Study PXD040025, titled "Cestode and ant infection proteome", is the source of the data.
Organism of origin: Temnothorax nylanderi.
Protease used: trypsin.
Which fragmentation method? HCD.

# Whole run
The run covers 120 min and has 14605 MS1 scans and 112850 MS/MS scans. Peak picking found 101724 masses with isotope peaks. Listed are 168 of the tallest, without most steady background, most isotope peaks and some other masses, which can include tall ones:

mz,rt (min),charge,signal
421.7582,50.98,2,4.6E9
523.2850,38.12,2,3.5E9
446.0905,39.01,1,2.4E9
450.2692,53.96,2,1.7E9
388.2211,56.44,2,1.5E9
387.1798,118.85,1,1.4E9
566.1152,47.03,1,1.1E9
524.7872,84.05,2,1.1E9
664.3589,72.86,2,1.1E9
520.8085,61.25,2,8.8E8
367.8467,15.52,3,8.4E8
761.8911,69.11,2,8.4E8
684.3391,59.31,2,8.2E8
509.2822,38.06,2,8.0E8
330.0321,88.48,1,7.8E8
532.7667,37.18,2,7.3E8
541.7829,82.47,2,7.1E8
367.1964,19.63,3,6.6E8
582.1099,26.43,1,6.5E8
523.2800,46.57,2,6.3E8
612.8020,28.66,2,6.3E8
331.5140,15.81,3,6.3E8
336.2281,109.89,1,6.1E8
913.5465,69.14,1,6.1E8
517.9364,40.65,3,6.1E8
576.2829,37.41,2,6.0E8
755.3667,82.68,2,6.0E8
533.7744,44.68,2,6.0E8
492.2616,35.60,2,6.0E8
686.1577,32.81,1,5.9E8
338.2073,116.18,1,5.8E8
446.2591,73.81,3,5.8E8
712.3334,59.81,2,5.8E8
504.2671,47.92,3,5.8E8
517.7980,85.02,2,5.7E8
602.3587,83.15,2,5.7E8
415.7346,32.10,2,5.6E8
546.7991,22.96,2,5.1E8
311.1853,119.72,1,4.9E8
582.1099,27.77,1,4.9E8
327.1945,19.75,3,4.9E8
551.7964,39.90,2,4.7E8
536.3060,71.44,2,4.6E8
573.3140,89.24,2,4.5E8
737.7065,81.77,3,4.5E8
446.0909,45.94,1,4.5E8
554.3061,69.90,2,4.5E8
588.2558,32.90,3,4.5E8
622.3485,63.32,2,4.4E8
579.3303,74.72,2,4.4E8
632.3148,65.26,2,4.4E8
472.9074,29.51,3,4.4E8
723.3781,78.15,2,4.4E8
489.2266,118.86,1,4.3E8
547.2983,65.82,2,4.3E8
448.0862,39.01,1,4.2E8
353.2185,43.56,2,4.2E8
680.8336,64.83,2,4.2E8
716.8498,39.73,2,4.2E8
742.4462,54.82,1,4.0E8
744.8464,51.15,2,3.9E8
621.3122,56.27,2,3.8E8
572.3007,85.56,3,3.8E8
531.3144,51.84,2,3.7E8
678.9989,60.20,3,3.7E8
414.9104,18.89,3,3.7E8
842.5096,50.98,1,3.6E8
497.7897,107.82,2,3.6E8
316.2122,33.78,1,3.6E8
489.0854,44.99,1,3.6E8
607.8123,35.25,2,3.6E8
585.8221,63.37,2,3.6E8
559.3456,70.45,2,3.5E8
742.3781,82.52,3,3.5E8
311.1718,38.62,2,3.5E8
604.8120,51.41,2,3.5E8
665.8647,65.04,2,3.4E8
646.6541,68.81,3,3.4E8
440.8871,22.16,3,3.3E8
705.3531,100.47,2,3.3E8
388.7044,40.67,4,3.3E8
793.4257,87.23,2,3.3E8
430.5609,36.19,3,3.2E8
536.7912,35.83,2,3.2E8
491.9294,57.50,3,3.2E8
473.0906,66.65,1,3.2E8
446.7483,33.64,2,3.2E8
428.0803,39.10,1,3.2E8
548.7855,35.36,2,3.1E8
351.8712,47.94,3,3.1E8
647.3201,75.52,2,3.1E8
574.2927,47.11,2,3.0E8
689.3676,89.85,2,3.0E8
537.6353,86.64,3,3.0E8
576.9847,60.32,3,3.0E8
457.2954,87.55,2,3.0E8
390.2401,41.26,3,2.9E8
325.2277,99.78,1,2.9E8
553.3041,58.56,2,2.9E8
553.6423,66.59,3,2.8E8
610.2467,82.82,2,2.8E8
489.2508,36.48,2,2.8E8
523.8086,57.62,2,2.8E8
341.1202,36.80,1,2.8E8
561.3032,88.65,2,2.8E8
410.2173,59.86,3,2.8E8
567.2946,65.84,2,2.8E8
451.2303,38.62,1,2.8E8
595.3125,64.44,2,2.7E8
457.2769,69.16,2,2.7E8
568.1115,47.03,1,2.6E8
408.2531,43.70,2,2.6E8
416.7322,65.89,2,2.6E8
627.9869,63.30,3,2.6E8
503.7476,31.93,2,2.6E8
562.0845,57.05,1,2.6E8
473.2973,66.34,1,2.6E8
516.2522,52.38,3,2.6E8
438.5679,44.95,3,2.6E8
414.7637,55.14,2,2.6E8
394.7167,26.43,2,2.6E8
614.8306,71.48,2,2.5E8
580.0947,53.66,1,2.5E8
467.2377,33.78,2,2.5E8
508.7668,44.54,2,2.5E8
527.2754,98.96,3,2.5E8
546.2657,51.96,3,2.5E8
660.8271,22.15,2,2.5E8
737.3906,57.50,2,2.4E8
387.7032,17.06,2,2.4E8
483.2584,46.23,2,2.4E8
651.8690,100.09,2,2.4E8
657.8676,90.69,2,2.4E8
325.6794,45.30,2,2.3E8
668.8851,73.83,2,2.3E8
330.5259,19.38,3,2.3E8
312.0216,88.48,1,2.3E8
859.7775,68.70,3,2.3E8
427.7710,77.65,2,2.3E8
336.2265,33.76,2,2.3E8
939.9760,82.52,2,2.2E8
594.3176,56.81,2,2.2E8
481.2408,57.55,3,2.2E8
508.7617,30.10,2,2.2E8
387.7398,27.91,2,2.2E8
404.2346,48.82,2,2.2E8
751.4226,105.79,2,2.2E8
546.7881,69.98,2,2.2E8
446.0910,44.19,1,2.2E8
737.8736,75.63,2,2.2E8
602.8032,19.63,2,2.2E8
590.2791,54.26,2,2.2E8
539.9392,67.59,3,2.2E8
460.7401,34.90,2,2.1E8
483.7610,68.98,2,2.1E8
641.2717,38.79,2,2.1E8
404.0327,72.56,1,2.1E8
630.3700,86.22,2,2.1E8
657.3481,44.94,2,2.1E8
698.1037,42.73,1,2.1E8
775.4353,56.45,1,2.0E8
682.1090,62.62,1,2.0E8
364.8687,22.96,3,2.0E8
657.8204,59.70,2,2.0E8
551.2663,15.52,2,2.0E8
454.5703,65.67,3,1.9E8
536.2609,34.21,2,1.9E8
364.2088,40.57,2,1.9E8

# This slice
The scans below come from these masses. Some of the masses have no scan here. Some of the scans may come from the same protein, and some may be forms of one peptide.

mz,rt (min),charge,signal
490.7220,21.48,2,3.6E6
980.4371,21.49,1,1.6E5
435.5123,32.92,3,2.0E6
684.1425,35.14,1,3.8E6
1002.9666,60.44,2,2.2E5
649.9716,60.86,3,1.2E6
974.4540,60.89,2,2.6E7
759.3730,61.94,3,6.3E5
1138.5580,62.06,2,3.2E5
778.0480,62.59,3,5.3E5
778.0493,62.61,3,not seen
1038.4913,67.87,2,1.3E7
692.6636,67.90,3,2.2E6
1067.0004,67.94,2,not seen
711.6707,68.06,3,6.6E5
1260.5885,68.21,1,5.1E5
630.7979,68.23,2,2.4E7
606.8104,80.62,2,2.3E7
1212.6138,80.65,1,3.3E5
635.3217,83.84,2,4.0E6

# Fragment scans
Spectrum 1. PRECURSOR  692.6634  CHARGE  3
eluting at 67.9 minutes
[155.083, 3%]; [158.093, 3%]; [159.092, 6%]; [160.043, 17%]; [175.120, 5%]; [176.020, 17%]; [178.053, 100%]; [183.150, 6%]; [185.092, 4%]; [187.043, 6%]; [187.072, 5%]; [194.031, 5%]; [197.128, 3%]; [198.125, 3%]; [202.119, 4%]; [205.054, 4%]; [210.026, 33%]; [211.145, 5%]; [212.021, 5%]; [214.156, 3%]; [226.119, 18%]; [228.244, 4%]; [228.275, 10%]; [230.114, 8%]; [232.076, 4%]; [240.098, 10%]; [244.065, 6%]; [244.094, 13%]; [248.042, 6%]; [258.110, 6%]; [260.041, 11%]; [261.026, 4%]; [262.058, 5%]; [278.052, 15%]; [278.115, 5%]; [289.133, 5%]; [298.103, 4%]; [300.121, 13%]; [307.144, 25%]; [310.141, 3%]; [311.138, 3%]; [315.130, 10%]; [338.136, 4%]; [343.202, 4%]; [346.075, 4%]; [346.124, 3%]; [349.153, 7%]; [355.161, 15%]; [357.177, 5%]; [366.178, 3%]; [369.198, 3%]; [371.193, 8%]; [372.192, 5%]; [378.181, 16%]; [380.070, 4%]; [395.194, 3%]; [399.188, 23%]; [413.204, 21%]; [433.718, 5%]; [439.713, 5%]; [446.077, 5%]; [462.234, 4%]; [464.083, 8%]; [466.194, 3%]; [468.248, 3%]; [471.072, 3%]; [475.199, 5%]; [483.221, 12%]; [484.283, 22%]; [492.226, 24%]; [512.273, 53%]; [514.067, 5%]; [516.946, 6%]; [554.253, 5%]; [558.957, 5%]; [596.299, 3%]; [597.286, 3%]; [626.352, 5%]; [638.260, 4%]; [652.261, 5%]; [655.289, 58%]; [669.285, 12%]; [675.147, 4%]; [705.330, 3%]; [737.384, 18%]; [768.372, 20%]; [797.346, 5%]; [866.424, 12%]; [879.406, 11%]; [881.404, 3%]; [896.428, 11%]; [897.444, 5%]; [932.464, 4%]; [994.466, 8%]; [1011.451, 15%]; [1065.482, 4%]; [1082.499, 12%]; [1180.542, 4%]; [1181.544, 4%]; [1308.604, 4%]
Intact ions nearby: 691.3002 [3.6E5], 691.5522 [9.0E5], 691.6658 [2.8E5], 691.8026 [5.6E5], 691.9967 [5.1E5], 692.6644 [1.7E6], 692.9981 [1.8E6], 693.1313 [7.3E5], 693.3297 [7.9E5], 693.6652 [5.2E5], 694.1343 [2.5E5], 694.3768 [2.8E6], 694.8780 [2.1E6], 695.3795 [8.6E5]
Peak identities: 307.14 y2 +C[+57.0215]K, 378.18 y3 +A, 492.23 y4 +N, 655.29 y5 +Y, 768.37 y6 +L, 896.43 y7 +Q, 1011.45 y8 +D, 1082.50 y9 +A, 211.15 b2 +LP, 413.20 b4 +SD, 512.27 b5 +V, 737.38 b7 +PQ, 866.42 b8 +E, 1180.54 b11 +QAD, 1308.60 b12 +Q, 289.13 y2-H2O, 475.20 y4-NH3, 638.26 y5-NH3, 879.41 y7-NH3, 1065.48 y9-NH3, 881.40 y15-NH3++, 395.19 b4-H2O, 183.15 a2, 300.12 internal PSD, 315.13 internal QAD, 349.15 internal YNA, 355.16 internal PQE, 357.18 internal DQL, 399.19 internal PSDV, 462.23 internal LYNA, 483.22 internal PQEQ, 669.29 internal PQEQAD, 1181.54 b11 iso1
Suggested sequence: LPSDVPQEQADQLYNAC[+57.0215]K
Probability: 0.99
Protein: Odorant binding protein (DBV15_07615, A0A4S2KG38, Temnothorax longispinosus)

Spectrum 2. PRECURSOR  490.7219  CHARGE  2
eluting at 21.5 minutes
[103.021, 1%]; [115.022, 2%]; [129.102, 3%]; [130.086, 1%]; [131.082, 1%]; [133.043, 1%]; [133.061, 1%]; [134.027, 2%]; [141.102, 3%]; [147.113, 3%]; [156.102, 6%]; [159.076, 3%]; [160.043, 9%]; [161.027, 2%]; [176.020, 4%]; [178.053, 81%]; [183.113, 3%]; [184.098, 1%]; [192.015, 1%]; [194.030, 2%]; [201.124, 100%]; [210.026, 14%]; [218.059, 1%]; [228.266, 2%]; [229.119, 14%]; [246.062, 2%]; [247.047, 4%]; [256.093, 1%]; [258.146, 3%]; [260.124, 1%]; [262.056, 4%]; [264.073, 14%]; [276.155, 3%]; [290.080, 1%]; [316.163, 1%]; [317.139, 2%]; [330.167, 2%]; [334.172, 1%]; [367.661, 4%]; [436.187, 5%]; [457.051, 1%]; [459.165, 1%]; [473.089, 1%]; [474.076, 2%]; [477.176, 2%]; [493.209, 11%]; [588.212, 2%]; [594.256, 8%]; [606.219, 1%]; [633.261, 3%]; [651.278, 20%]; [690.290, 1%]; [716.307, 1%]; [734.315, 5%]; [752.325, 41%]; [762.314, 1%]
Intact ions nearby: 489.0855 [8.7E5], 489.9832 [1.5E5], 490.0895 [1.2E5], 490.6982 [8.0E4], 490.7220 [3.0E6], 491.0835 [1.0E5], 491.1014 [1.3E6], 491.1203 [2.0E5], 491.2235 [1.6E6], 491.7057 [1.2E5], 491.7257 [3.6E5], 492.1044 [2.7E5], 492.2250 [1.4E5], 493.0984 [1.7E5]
Peak identities: 147.11 y1 +K, 276.16 y2 +E, 436.19 y3 +C[+57.0215], 493.21 y4 +G, 594.26 y5 +T, 651.28 y6 +G, 752.33 y7 +T, 229.12 b2 +DI, 330.17 b3 +T, 129.10 y1-H2O, 130.09 y1-NH3, 258.15 y2-H2O, 633.26 y6-H2O, 317.14 y6-H2O++, 734.32 y7-H2O, 367.66 y7-H2O++, 201.12 a2, 131.08 internal TG-CO, 159.08 internal TG, 218.06 internal GC[+57.0215], 260.12 internal TGT, 290.08 internal C[+57.0215]E, 133.04 imm. C(cam)
Suggested sequence: DITGTGC[+57.0215]EK
Probability: 0.99
Protein: Odorant binding protein (DBV15_07615, A0A4S2KG38, Temnothorax longispinosus)

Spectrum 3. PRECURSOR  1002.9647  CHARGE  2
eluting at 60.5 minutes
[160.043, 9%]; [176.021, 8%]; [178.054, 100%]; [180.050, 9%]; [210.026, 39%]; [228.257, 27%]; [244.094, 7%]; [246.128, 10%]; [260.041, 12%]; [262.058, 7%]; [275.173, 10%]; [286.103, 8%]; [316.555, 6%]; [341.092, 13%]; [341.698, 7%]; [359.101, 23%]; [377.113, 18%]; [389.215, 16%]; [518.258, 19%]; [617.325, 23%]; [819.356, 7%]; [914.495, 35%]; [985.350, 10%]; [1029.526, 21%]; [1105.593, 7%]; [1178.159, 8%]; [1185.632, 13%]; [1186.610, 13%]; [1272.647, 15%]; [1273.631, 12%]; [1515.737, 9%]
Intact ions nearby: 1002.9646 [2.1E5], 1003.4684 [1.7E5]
Peak identities: none made
Suggested sequence: unassigned

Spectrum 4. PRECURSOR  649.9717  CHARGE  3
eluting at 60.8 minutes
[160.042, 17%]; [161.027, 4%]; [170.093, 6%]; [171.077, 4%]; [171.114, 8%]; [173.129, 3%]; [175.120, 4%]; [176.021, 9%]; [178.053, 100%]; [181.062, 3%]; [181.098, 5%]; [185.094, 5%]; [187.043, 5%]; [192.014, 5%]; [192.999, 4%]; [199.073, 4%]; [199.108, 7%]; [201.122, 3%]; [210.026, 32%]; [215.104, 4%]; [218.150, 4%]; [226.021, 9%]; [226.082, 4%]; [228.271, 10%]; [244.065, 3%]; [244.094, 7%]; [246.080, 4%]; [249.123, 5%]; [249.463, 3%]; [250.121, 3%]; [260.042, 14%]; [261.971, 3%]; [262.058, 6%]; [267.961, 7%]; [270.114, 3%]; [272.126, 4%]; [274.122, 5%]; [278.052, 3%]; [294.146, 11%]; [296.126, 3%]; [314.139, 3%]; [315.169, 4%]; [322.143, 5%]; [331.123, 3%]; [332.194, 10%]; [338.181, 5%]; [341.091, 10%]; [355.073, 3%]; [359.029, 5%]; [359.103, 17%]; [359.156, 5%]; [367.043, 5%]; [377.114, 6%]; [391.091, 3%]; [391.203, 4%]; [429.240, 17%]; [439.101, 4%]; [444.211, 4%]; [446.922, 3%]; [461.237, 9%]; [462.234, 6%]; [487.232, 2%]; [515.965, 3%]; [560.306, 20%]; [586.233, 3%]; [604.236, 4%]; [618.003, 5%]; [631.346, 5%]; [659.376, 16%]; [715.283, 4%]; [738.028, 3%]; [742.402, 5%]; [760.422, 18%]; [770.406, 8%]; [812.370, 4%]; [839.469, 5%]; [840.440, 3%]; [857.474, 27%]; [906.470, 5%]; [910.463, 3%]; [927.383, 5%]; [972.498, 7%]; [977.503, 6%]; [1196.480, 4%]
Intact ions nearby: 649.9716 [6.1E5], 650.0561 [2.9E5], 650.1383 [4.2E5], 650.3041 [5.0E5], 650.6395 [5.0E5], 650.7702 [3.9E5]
Peak identities: 218.15 y2 +AK, 332.19 y3 +N, 461.24 y4 +E, 560.31 y5 +V, 659.38 y6 +V, 760.42 y7 +T, 857.47 y8 +P, 429.24 y8++, 972.50 y9 +D, 377.11 b3 +ESC[+57.0215], 604.24 b5 +IN, 201.12 y2-NH3, 315.17 y3-NH3, 444.21 y4-NH3, 839.47 y8-H2O, 840.44 y8-NH3, 199.07 b2-H2O, 359.10 b3-H2O, 586.23 b5-H2O, 272.13 internal GVD, 331.12 internal NES, 359.16 internal SGVD
Suggested sequence: ESC[+57.0215]INESGVDPTVVENAK
Probability: 0.99
Protein: Odorant binding protein (DBV15_07615, A0A4S2KG38, Temnothorax longispinosus)

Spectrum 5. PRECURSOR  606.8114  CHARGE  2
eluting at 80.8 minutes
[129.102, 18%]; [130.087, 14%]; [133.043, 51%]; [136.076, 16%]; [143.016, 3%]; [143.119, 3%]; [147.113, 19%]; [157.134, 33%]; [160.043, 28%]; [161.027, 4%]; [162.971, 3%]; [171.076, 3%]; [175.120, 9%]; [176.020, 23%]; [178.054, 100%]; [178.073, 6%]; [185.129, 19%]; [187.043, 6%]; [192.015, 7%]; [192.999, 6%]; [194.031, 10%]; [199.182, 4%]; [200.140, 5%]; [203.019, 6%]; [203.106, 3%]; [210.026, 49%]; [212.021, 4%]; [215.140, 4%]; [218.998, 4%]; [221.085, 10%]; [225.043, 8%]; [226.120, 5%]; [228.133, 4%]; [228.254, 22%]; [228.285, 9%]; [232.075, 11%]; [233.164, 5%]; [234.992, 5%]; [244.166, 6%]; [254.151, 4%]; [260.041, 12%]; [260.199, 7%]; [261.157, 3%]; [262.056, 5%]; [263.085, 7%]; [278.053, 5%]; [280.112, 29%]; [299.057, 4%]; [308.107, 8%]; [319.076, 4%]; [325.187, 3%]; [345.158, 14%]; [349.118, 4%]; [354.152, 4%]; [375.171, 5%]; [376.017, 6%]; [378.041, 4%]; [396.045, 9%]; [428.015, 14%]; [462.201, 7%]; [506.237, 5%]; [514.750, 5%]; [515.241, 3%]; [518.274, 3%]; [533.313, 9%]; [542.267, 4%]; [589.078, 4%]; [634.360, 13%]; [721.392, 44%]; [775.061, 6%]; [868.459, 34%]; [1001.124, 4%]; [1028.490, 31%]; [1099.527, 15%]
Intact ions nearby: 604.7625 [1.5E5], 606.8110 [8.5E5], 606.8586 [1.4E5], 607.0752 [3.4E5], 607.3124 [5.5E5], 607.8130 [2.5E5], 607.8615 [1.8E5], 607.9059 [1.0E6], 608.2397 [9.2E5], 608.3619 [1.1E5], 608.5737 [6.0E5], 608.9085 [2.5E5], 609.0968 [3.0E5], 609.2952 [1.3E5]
Peak identities: 147.11 y1 +K, 260.20 y2 +L, 533.31 y4 +C[+57.0215]L, 634.36 y5 +T, 721.39 y6 +S, 868.46 y7 +F, 1028.49 y8 +C[+57.0215], 514.75 y8++, 1099.53 y9 +A, 185.13 b2 +LA, 345.16 b3 +C[+57.0215], 129.10 y1-H2O, 130.09 y1-NH3, 506.24 y8-NH3++, 157.13 a2, 349.12 internal STC[+57.0215], 375.17 internal TC[+57.0215]L, 462.20 internal STC[+57.0215]L, 133.04 imm. C(cam)
Suggested sequence: LAC[+57.0215]FSTC[+57.0215]LLK
Probability: 0.99
Protein: Odorant binding protein (DBV15_07615, A0A4S2KG38, Temnothorax longispinosus)

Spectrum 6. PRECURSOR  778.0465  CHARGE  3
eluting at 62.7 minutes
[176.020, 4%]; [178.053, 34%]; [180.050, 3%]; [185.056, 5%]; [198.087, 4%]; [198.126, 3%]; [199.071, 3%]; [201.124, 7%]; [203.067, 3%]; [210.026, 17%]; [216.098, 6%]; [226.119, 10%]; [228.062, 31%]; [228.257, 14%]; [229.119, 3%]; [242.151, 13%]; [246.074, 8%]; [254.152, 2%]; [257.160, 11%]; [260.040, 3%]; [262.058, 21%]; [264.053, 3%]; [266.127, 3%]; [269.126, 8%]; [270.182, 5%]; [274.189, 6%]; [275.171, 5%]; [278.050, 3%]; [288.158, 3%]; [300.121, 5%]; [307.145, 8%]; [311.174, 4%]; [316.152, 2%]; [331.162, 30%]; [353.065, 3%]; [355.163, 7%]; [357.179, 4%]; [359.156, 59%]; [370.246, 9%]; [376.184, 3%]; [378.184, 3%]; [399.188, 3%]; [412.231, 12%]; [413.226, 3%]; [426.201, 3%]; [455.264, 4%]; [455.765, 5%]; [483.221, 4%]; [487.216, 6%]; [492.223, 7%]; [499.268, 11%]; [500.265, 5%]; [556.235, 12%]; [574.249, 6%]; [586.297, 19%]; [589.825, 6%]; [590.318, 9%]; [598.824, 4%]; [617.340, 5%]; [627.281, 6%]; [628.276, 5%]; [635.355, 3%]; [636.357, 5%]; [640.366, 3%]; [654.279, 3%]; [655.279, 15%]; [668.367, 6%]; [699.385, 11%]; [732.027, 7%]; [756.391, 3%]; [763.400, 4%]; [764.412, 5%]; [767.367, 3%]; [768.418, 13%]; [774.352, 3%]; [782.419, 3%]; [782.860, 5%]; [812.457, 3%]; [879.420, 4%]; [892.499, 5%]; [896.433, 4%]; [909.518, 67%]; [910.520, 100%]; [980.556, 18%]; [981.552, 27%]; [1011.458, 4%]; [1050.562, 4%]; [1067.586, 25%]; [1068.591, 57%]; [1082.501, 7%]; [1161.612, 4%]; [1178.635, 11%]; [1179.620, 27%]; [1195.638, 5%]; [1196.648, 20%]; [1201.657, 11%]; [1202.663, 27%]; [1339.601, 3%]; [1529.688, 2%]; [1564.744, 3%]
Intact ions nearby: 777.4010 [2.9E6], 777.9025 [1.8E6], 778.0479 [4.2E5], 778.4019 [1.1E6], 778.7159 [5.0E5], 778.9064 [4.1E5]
Peak identities: 307.15 y2 +C[+57.0215]K, 378.18 y3 +A, 492.22 y4 +N, 655.28 y5 +Y, 896.43 y7 +QL, 1011.46 y8 +D, 1082.50 y9 +A, 1339.60 y11 +EQ, 782.86 y13++ +PQ, 257.16 b2 +[+57.0215]-AK, 370.25 b3 +L, 768.42 b7, 1564.74 b14, 879.42 y7-NH3, 774.35 y13-NH3++
Suggested sequence: [+57.0215]-AKLPSDVPQEQADQLYNAC[+57.0215]K
Probability: 0.35
Protein: Odorant binding protein (DBV15_07615, A0A4S2KG38, Temnothorax longispinosus), if the peptide is right

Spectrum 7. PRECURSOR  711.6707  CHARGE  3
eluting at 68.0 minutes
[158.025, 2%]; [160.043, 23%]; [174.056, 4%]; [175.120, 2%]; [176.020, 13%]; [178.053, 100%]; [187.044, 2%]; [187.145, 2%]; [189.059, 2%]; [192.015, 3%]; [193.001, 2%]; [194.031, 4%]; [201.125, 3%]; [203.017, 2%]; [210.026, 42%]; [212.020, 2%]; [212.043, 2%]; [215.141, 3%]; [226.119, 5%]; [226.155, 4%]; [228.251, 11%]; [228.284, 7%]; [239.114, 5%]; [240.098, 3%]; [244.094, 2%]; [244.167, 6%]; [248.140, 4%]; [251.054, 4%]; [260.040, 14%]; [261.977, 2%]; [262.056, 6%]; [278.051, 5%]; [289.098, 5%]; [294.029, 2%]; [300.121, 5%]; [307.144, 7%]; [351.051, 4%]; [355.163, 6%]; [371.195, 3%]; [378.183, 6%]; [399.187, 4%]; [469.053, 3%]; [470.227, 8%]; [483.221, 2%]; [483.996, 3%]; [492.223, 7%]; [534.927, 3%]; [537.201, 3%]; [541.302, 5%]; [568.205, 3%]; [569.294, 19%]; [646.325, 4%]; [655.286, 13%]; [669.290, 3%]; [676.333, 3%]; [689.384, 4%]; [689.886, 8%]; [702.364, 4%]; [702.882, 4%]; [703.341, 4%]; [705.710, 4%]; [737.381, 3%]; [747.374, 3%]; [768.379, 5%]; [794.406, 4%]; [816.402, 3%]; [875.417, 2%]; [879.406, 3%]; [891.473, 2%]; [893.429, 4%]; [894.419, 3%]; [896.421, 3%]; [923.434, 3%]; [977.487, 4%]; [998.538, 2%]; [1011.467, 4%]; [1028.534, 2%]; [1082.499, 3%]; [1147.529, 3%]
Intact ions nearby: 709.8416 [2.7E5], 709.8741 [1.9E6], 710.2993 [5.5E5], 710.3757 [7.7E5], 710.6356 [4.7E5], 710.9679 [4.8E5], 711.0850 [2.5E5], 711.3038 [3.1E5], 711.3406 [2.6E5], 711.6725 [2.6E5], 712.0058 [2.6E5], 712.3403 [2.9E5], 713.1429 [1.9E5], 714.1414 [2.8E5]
Against scan 1, the neutral mass is about 57.02 Da heavier. The peaks in common include scan 1's y2, y3, y4, y5, y6, y7, y8 and y9. Shifted by that mass: that scan's b4 to 470.23, b5 to 569.29, b7 to 794.41, b8 to 923.43.
Peak identities: 307.14 y2 +C[+57.0215]K, 378.18 y3 +A, 492.22 y4 +N, 655.29 y5 +Y, 768.38 y6 +L, 896.42 y7 +Q, 1011.47 y8 +D, 1082.50 y9 +A, 470.23 b4, 569.29 b5 +V, 794.41 b7 +PQ, 923.43 b8 +E, 879.41 y7-NH3, 541.30 a5
Suggested sequence: [+57.0215]-LPSDVPQEQADQLYNAC[+57.0215]K
Probability: 0.70
Protein: Odorant binding protein (DBV15_07615, A0A4S2KG38, Temnothorax longispinosus), if the peptide is right

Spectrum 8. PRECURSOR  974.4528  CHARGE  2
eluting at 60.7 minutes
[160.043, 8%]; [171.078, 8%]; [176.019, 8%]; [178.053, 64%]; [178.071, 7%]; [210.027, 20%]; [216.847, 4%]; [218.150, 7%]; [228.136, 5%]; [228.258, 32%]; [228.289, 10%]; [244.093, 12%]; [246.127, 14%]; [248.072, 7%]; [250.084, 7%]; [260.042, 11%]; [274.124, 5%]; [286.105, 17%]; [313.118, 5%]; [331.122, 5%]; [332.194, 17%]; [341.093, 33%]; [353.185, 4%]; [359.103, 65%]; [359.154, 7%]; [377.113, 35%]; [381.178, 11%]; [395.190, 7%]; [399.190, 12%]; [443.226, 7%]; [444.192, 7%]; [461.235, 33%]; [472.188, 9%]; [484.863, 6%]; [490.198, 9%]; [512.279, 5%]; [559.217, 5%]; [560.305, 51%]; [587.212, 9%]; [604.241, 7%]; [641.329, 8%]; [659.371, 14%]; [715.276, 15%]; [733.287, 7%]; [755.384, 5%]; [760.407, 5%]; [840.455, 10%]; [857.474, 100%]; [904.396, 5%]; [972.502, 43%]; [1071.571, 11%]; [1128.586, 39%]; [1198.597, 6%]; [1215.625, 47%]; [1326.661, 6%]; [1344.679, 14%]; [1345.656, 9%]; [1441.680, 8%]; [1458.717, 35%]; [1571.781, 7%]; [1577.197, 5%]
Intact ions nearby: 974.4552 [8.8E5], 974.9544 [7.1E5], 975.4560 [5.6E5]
The same neutral mass as scan 4, at another charge and at about the same time. The peaks in common include that scan's b5, y2, y3, y4, y5, y6, y8 and y9.
Peak identities: 218.15 y2 +AK, 332.19 y3 +N, 461.24 y4 +E, 560.31 y5 +V, 659.37 y6 +V, 857.47 y8 +PT, 972.50 y9 +D, 1071.57 y10 +V, 1128.59 y11 +G, 1215.63 y12 +S, 1344.68 y13 +E, 1458.72 y14 +N, 1571.78 y15 +I, 377.11 b3 +ESC[+57.0215], 490.20 b4 +I, 604.24 b5 +N, 733.29 b6 +E, 443.23 y4-H2O, 840.46 y8-NH3, 1198.60 y12-NH3, 1326.66 y13-H2O, 1441.68 y14-NH3, 359.10 b3-H2O, 472.19 b4-H2O, 587.21 b5-NH3, 715.28 b6-H2O, 228.14 internal IN, 244.09 internal NE, 246.13 internal C[+57.0215]I-CO, 248.07 internal SC[+57.0215], 274.12 internal C[+57.0215]I, 359.15 internal SGVD
Suggested sequence: ESC[+57.0215]INESGVDPTVVENAK
Probability: 0.99
Protein: Odorant binding protein (DBV15_07615, A0A4S2KG38, Temnothorax longispinosus)

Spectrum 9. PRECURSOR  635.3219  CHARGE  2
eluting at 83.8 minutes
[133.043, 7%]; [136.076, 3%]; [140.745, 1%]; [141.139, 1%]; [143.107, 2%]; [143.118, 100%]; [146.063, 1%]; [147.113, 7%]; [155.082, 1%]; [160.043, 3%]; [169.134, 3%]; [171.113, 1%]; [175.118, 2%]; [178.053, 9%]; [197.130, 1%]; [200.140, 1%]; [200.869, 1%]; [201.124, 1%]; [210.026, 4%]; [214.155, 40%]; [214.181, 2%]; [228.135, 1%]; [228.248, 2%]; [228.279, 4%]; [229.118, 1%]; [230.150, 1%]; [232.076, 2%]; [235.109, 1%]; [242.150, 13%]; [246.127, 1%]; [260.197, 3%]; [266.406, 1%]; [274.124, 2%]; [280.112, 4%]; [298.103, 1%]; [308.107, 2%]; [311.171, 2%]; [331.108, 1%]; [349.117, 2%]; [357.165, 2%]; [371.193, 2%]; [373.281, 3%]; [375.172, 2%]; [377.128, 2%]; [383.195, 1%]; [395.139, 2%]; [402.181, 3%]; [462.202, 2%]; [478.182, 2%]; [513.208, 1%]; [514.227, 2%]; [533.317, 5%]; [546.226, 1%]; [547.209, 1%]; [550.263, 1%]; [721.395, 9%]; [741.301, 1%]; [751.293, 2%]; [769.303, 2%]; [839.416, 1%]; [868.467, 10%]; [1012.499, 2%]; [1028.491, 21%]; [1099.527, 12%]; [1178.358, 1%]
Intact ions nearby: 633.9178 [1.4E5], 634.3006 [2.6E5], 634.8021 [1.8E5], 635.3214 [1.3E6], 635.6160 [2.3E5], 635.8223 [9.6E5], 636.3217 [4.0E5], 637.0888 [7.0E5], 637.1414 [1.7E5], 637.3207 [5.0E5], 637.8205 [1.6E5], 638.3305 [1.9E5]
Against scan 5, the neutral mass is about 57.02 Da heavier. The peaks in common include scan 5's y1, y2, y4, y6, y7, y8 and y9. Moved by the same mass: that scan's b2 to 242.15, b3 to 402.18.
Peak identities: 147.11 y1 +K, 260.20 y2 +L, 373.28 y3 +L, 533.32 y4 +C[+57.0215], 721.40 y6 +ST, 868.47 y7 +F, 1028.49 y8 +C[+57.0215], 1099.53 y9 +A, 550.26 y9++, 171.11 b1 +[+57.0215]-L, 242.15 b2 +A, 402.18 b3 +C[+57.0215], 143.12 a1, 214.16 a2, 232.08 internal AC[+57.0215], 235.11 internal FS, 246.13 internal C[+57.0215]L-CO, 274.12 internal C[+57.0215]L, 280.11 internal C[+57.0215]F-CO, 308.11 internal C[+57.0215]F, 331.11 internal STC[+57.0215]-H2O, 349.12 internal STC[+57.0215], 375.17 internal TC[+57.0215]L, 377.13 internal C[+57.0215]FS-H2O, 395.14 internal C[+57.0215]FS, 462.20 internal STC[+57.0215]L, 133.04 imm. C(cam)
Suggested sequence: [+57.0215]-LAC[+57.0215]FSTC[+57.0215]LLK
Probability: 0.85
Protein: Odorant binding protein (DBV15_07615, A0A4S2KG38, Temnothorax longispinosus)

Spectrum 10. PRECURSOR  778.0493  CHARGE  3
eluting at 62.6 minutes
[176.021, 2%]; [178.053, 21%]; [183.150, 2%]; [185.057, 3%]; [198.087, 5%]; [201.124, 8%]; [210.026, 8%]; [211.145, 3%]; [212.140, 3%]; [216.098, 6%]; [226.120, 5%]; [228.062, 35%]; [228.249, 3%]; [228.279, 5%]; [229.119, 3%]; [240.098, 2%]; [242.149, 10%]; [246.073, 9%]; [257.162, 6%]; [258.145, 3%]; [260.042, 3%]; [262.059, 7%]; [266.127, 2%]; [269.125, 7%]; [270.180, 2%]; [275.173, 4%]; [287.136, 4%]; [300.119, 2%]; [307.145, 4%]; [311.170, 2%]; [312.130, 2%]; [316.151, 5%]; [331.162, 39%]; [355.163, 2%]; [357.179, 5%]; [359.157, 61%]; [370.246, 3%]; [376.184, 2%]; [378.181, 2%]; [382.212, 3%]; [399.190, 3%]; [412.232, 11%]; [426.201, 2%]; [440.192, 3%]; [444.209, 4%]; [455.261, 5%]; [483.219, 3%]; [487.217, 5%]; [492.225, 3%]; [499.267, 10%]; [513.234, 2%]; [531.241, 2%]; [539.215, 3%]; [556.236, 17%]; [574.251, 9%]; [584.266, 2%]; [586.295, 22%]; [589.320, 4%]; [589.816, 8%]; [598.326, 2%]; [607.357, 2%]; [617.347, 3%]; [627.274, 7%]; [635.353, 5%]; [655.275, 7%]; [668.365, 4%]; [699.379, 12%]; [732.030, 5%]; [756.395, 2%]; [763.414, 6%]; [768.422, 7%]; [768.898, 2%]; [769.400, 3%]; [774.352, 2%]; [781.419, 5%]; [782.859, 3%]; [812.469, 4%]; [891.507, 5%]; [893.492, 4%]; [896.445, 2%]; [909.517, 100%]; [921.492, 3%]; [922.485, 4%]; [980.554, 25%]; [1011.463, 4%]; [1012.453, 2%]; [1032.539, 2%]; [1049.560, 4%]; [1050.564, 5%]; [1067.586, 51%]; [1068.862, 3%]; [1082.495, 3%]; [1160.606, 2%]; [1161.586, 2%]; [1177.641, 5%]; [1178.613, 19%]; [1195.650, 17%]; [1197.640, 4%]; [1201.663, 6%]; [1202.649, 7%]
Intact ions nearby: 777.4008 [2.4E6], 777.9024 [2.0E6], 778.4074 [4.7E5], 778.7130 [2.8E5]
Peak identities: 307.15 y2 +C[+57.0215]K, 378.18 y3 +A, 492.23 y4 +N, 1011.46 y8, 1082.50 y9 +A, 782.86 y13++, 257.16 b2 +[+57.0215]-AK, 370.25 b3 +L, 768.42 b7, 774.35 y13-NH3++
Suggested sequence: [+57.0215]-AKLPSDVPQEQADQLYNAC[+57.0215]K
Probability: 0.35
Protein: Odorant binding protein (DBV15_07615, A0A4S2KG38, Temnothorax longispinosus), if the peptide is right

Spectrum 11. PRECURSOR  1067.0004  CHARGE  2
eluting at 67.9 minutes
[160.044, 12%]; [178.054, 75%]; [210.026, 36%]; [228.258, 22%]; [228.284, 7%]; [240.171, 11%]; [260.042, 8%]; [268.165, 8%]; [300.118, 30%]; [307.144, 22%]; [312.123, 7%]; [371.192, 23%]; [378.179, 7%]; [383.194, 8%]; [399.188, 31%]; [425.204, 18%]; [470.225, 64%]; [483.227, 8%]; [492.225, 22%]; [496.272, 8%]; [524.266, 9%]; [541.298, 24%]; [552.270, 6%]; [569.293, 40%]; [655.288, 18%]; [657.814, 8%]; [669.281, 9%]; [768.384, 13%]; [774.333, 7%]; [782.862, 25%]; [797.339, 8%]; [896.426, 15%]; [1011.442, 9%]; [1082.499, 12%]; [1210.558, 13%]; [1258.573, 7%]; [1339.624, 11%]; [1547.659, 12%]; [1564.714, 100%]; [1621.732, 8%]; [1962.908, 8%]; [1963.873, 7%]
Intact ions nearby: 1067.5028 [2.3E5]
Compared with scan 1, this peptide measures about 57.02 Da heavier. Shared peaks include scan 1's y2, y3, y4, y5, y6, y7 and y9. Shifted by that mass: scan 1's b2 to 268.17, b4 to 470.23, b5 to 569.29.
Peak identities: 307.14 y2 +C[+57.0215]K, 378.18 y3 +A, 492.23 y4 +N, 655.29 y5 +Y, 768.38 y6 +L, 896.43 y7 +Q, 1082.50 y9 +AD, 1210.56 y10 +Q, 1564.71 y13 +PQE, 782.86 y13++, 1962.91 y17, 268.17 b2 +[+57.0215]-LP, 470.23 b4 +SD, 569.29 b5 +V, 240.17 a2, 541.30 a5, 300.12 internal PSD, 399.19 internal PSDV
Suggested sequence: [+57.0215]-LPSDVPQEQADQLYNAC[+57.0215]K
Probability: 0.90
Protein: Odorant binding protein (DBV15_07615, A0A4S2KG38, Temnothorax longispinosus)

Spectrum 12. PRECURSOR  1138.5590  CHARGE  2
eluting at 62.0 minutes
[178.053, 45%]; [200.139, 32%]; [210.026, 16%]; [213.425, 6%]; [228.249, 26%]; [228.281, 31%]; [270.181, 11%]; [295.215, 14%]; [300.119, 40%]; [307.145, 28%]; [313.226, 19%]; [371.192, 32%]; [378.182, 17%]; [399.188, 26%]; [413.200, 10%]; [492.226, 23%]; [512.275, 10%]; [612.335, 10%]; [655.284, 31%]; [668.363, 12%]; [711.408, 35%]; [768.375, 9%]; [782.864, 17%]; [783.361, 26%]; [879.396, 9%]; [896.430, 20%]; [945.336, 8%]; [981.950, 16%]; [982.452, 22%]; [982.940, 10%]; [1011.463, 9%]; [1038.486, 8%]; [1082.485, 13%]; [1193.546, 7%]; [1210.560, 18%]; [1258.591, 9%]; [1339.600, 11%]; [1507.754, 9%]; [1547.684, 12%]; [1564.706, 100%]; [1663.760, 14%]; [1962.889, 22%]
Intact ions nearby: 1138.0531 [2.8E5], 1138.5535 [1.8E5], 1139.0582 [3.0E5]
Peak identities: 307.15 y2 +C[+57.0215]K, 378.18 y3 +A, 492.23 y4 +N, 655.28 y5 +Y, 768.38 y6 +L, 896.43 y7 +Q, 1011.46 y8 +D, 1082.49 y9 +A, 1210.56 y10 +Q, 1339.60 y11 +E, 1564.71 y13 +PQ, 782.86 y13++, 1663.76 y14 +V, 1962.89 y17 +PSD, 981.95 y17++, 1038.49 y18++ +L, 200.14 b2 +AK, 313.23 b3 +L, 612.34 b6 +PSD, 711.41 b7 +V, 1507.75 b14, 879.40 y7-NH3, 1193.55 y10-NH3, 1547.68 y13-NH3, 295.22 b3-H2O, 300.12 internal PSD, 399.19 internal PSDV, 783.36 y13++ iso1, 982.45 y17++ iso1
Suggested sequence: AKLPSDVPQEQADQLYNAC[+57.0215]K via the M+1 peak
Probability: 0.99
Protein: Odorant binding protein (DBV15_07615, A0A4S2KG38, Temnothorax longispinosus)

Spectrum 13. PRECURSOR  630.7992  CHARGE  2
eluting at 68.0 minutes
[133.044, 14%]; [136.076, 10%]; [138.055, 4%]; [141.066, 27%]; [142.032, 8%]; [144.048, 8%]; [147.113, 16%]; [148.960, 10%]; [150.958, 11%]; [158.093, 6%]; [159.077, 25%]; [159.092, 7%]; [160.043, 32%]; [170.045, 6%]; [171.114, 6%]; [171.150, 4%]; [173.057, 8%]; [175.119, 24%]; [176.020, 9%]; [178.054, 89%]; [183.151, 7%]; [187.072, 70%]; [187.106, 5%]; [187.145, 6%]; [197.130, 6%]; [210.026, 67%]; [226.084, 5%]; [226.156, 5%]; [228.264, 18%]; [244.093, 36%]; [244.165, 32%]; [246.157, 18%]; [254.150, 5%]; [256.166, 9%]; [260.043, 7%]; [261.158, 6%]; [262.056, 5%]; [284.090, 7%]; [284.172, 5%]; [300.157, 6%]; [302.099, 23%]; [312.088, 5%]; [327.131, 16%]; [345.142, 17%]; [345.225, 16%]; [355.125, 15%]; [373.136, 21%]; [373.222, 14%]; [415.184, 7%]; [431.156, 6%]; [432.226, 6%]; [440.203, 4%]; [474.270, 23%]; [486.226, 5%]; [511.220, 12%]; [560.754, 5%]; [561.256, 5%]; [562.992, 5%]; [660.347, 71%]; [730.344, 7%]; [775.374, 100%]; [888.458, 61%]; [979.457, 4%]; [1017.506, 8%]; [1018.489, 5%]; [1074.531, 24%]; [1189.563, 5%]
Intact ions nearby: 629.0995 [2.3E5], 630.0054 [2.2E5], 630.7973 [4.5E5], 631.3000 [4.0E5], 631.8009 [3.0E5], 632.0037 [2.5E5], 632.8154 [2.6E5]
Peak identities: 175.12 y1 +R, 246.16 y2 +A, 345.23 y3 +V, 474.27 y4 +E, 660.35 y5 +W, 775.37 y6 +D, 888.46 y7 +I, 1017.51 y8 +E, 1074.53 y9 +G, 1189.56 y10 +D, 187.07 b2 +AD, 244.09 b3 +G, 373.14 b4 +E, 486.23 b5 +I, 158.09 y1-NH3, 226.08 b3-H2O, 355.13 b4-H2O, 159.08 a2, 345.14 a4, 171.11 internal VA, 173.06 internal DG, 284.09 internal DGE-H2O, 300.16 internal GEI, 302.10 internal DGE, 415.18 internal DGEI, 431.16 internal DWE, 159.09 imm. W
Suggested sequence: ADGEIDWEVAR
Probability: 0.99
Protein: Odorant binding protein (DBV15_07615, A0A4S2KG38, Temnothorax longispinosus)

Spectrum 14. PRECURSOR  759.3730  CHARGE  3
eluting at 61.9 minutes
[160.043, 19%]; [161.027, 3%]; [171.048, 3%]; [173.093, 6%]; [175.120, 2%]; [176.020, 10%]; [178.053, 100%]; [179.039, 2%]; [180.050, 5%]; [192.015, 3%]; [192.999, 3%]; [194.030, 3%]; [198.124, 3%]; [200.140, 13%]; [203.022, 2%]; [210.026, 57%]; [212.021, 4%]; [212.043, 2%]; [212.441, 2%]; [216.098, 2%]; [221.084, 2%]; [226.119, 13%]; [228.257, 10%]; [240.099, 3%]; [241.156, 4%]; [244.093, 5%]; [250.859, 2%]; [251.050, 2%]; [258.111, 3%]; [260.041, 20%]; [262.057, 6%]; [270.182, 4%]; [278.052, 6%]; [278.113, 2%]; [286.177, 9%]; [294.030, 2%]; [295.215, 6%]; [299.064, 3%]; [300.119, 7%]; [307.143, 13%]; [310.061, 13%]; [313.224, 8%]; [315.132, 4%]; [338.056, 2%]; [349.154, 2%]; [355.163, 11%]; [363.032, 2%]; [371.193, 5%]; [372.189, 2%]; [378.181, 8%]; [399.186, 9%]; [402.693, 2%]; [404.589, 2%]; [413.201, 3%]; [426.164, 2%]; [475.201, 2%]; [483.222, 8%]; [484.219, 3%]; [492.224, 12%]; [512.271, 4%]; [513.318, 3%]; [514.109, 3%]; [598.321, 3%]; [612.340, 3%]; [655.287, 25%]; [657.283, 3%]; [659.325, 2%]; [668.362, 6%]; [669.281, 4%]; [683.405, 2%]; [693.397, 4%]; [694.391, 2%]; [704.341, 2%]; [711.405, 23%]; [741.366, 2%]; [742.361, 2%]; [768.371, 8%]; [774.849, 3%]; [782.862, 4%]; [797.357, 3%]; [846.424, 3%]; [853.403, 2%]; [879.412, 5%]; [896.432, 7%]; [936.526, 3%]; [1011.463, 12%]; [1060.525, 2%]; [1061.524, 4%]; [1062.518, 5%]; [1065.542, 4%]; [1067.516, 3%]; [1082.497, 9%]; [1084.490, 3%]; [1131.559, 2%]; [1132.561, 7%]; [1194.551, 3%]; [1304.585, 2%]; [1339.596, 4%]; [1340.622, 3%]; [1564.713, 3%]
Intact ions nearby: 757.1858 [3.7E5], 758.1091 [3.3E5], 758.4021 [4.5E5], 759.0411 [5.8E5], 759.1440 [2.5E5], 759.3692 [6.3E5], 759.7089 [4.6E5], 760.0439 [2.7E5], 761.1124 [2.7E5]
Peak identities: 307.14 y2 +C[+57.0215]K, 378.18 y3 +A, 492.22 y4 +N, 655.29 y5 +Y, 768.37 y6 +L, 896.43 y7 +Q, 1011.46 y8 +D, 1082.50 y9 +A, 1339.60 y11 +EQ, 1564.71 y13 +PQ, 782.86 y13++, 200.14 b2 +AK, 313.22 b3 +L, 612.34 b6 +PSD, 711.41 b7 +V, 936.53 b9 +PQ, 475.20 y4-NH3, 879.41 y7-NH3, 295.22 b3-H2O, 693.40 b7-H2O, 683.41 a7, 300.12 internal PSD, 315.13 internal QAD, 349.15 internal YNA, 355.16 internal PQE, 399.19 internal PSDV, 413.20 internal LPSD, 483.22 internal PQEQ, 669.28 internal PQEQAD
Suggested sequence: AKLPSDVPQEQADQLYNAC[+57.0215]K via the M+1 peak
Probability: 0.99
Protein: Odorant binding protein (DBV15_07615, A0A4S2KG38, Temnothorax longispinosus)

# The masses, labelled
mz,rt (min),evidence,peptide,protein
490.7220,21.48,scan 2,DITGTGC[+57.0215]EK,Odorant binding protein (A0A4S2KG38)
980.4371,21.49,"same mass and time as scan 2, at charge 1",DITGTGC[+57.0215]EK,Odorant binding protein (A0A4S2KG38)
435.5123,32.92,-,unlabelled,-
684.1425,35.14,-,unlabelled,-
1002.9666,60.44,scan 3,unlabelled,-
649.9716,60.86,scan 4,ESC[+57.0215]INESGVDPTVVENAK,Odorant binding protein (A0A4S2KG38)
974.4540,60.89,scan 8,ESC[+57.0215]INESGVDPTVVENAK,Odorant binding protein (A0A4S2KG38)
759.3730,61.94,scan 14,AKLPSDVPQEQADQLYNAC[+57.0215]K via the M+1 peak,Odorant binding protein (A0A4S2KG38)
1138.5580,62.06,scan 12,AKLPSDVPQEQADQLYNAC[+57.0215]K via the M+1 peak,Odorant binding protein (A0A4S2KG38)
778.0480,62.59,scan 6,[+57.0215]-AKLPSDVPQEQADQLYNAC[+57.0215]K (only a guess),"Odorant binding protein (A0A4S2KG38), if the peptide is right"
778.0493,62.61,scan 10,[+57.0215]-AKLPSDVPQEQADQLYNAC[+57.0215]K (only a guess),"Odorant binding protein (A0A4S2KG38), if the peptide is right"
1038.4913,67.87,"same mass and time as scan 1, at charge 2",LPSDVPQEQADQLYNAC[+57.0215]K,Odorant binding protein (A0A4S2KG38)
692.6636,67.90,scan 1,LPSDVPQEQADQLYNAC[+57.0215]K,Odorant binding protein (A0A4S2KG38)
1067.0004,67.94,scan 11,[+57.0215]-LPSDVPQEQADQLYNAC[+57.0215]K,Odorant binding protein (A0A4S2KG38)
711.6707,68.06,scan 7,[+57.0215]-LPSDVPQEQADQLYNAC[+57.0215]K (uncertain),"Odorant binding protein (A0A4S2KG38), if the peptide is right"
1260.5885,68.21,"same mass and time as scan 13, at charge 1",ADGEIDWEVAR,Odorant binding protein (A0A4S2KG38)
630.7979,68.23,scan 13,ADGEIDWEVAR,Odorant binding protein (A0A4S2KG38)
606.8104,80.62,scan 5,LAC[+57.0215]FSTC[+57.0215]LLK,Odorant binding protein (A0A4S2KG38)
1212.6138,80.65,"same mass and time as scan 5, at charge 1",LAC[+57.0215]FSTC[+57.0215]LLK,Odorant binding protein (A0A4S2KG38)
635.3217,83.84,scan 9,[+57.0215]-LAC[+57.0215]FSTC[+57.0215]LLK,Odorant binding protein (A0A4S2KG38)

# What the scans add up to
- Scans 1, 2, 4, 5, 8, 9, 11, 12, 13 and 14: 6 peptides of Odorant binding protein (DBV15_07615, A0A4S2KG38, Temnothorax longispinosus). These scans cover residues 32-49, 61-70 and 77-116 of its 134 residues. Scans 6, 7 and 10 may belong here too.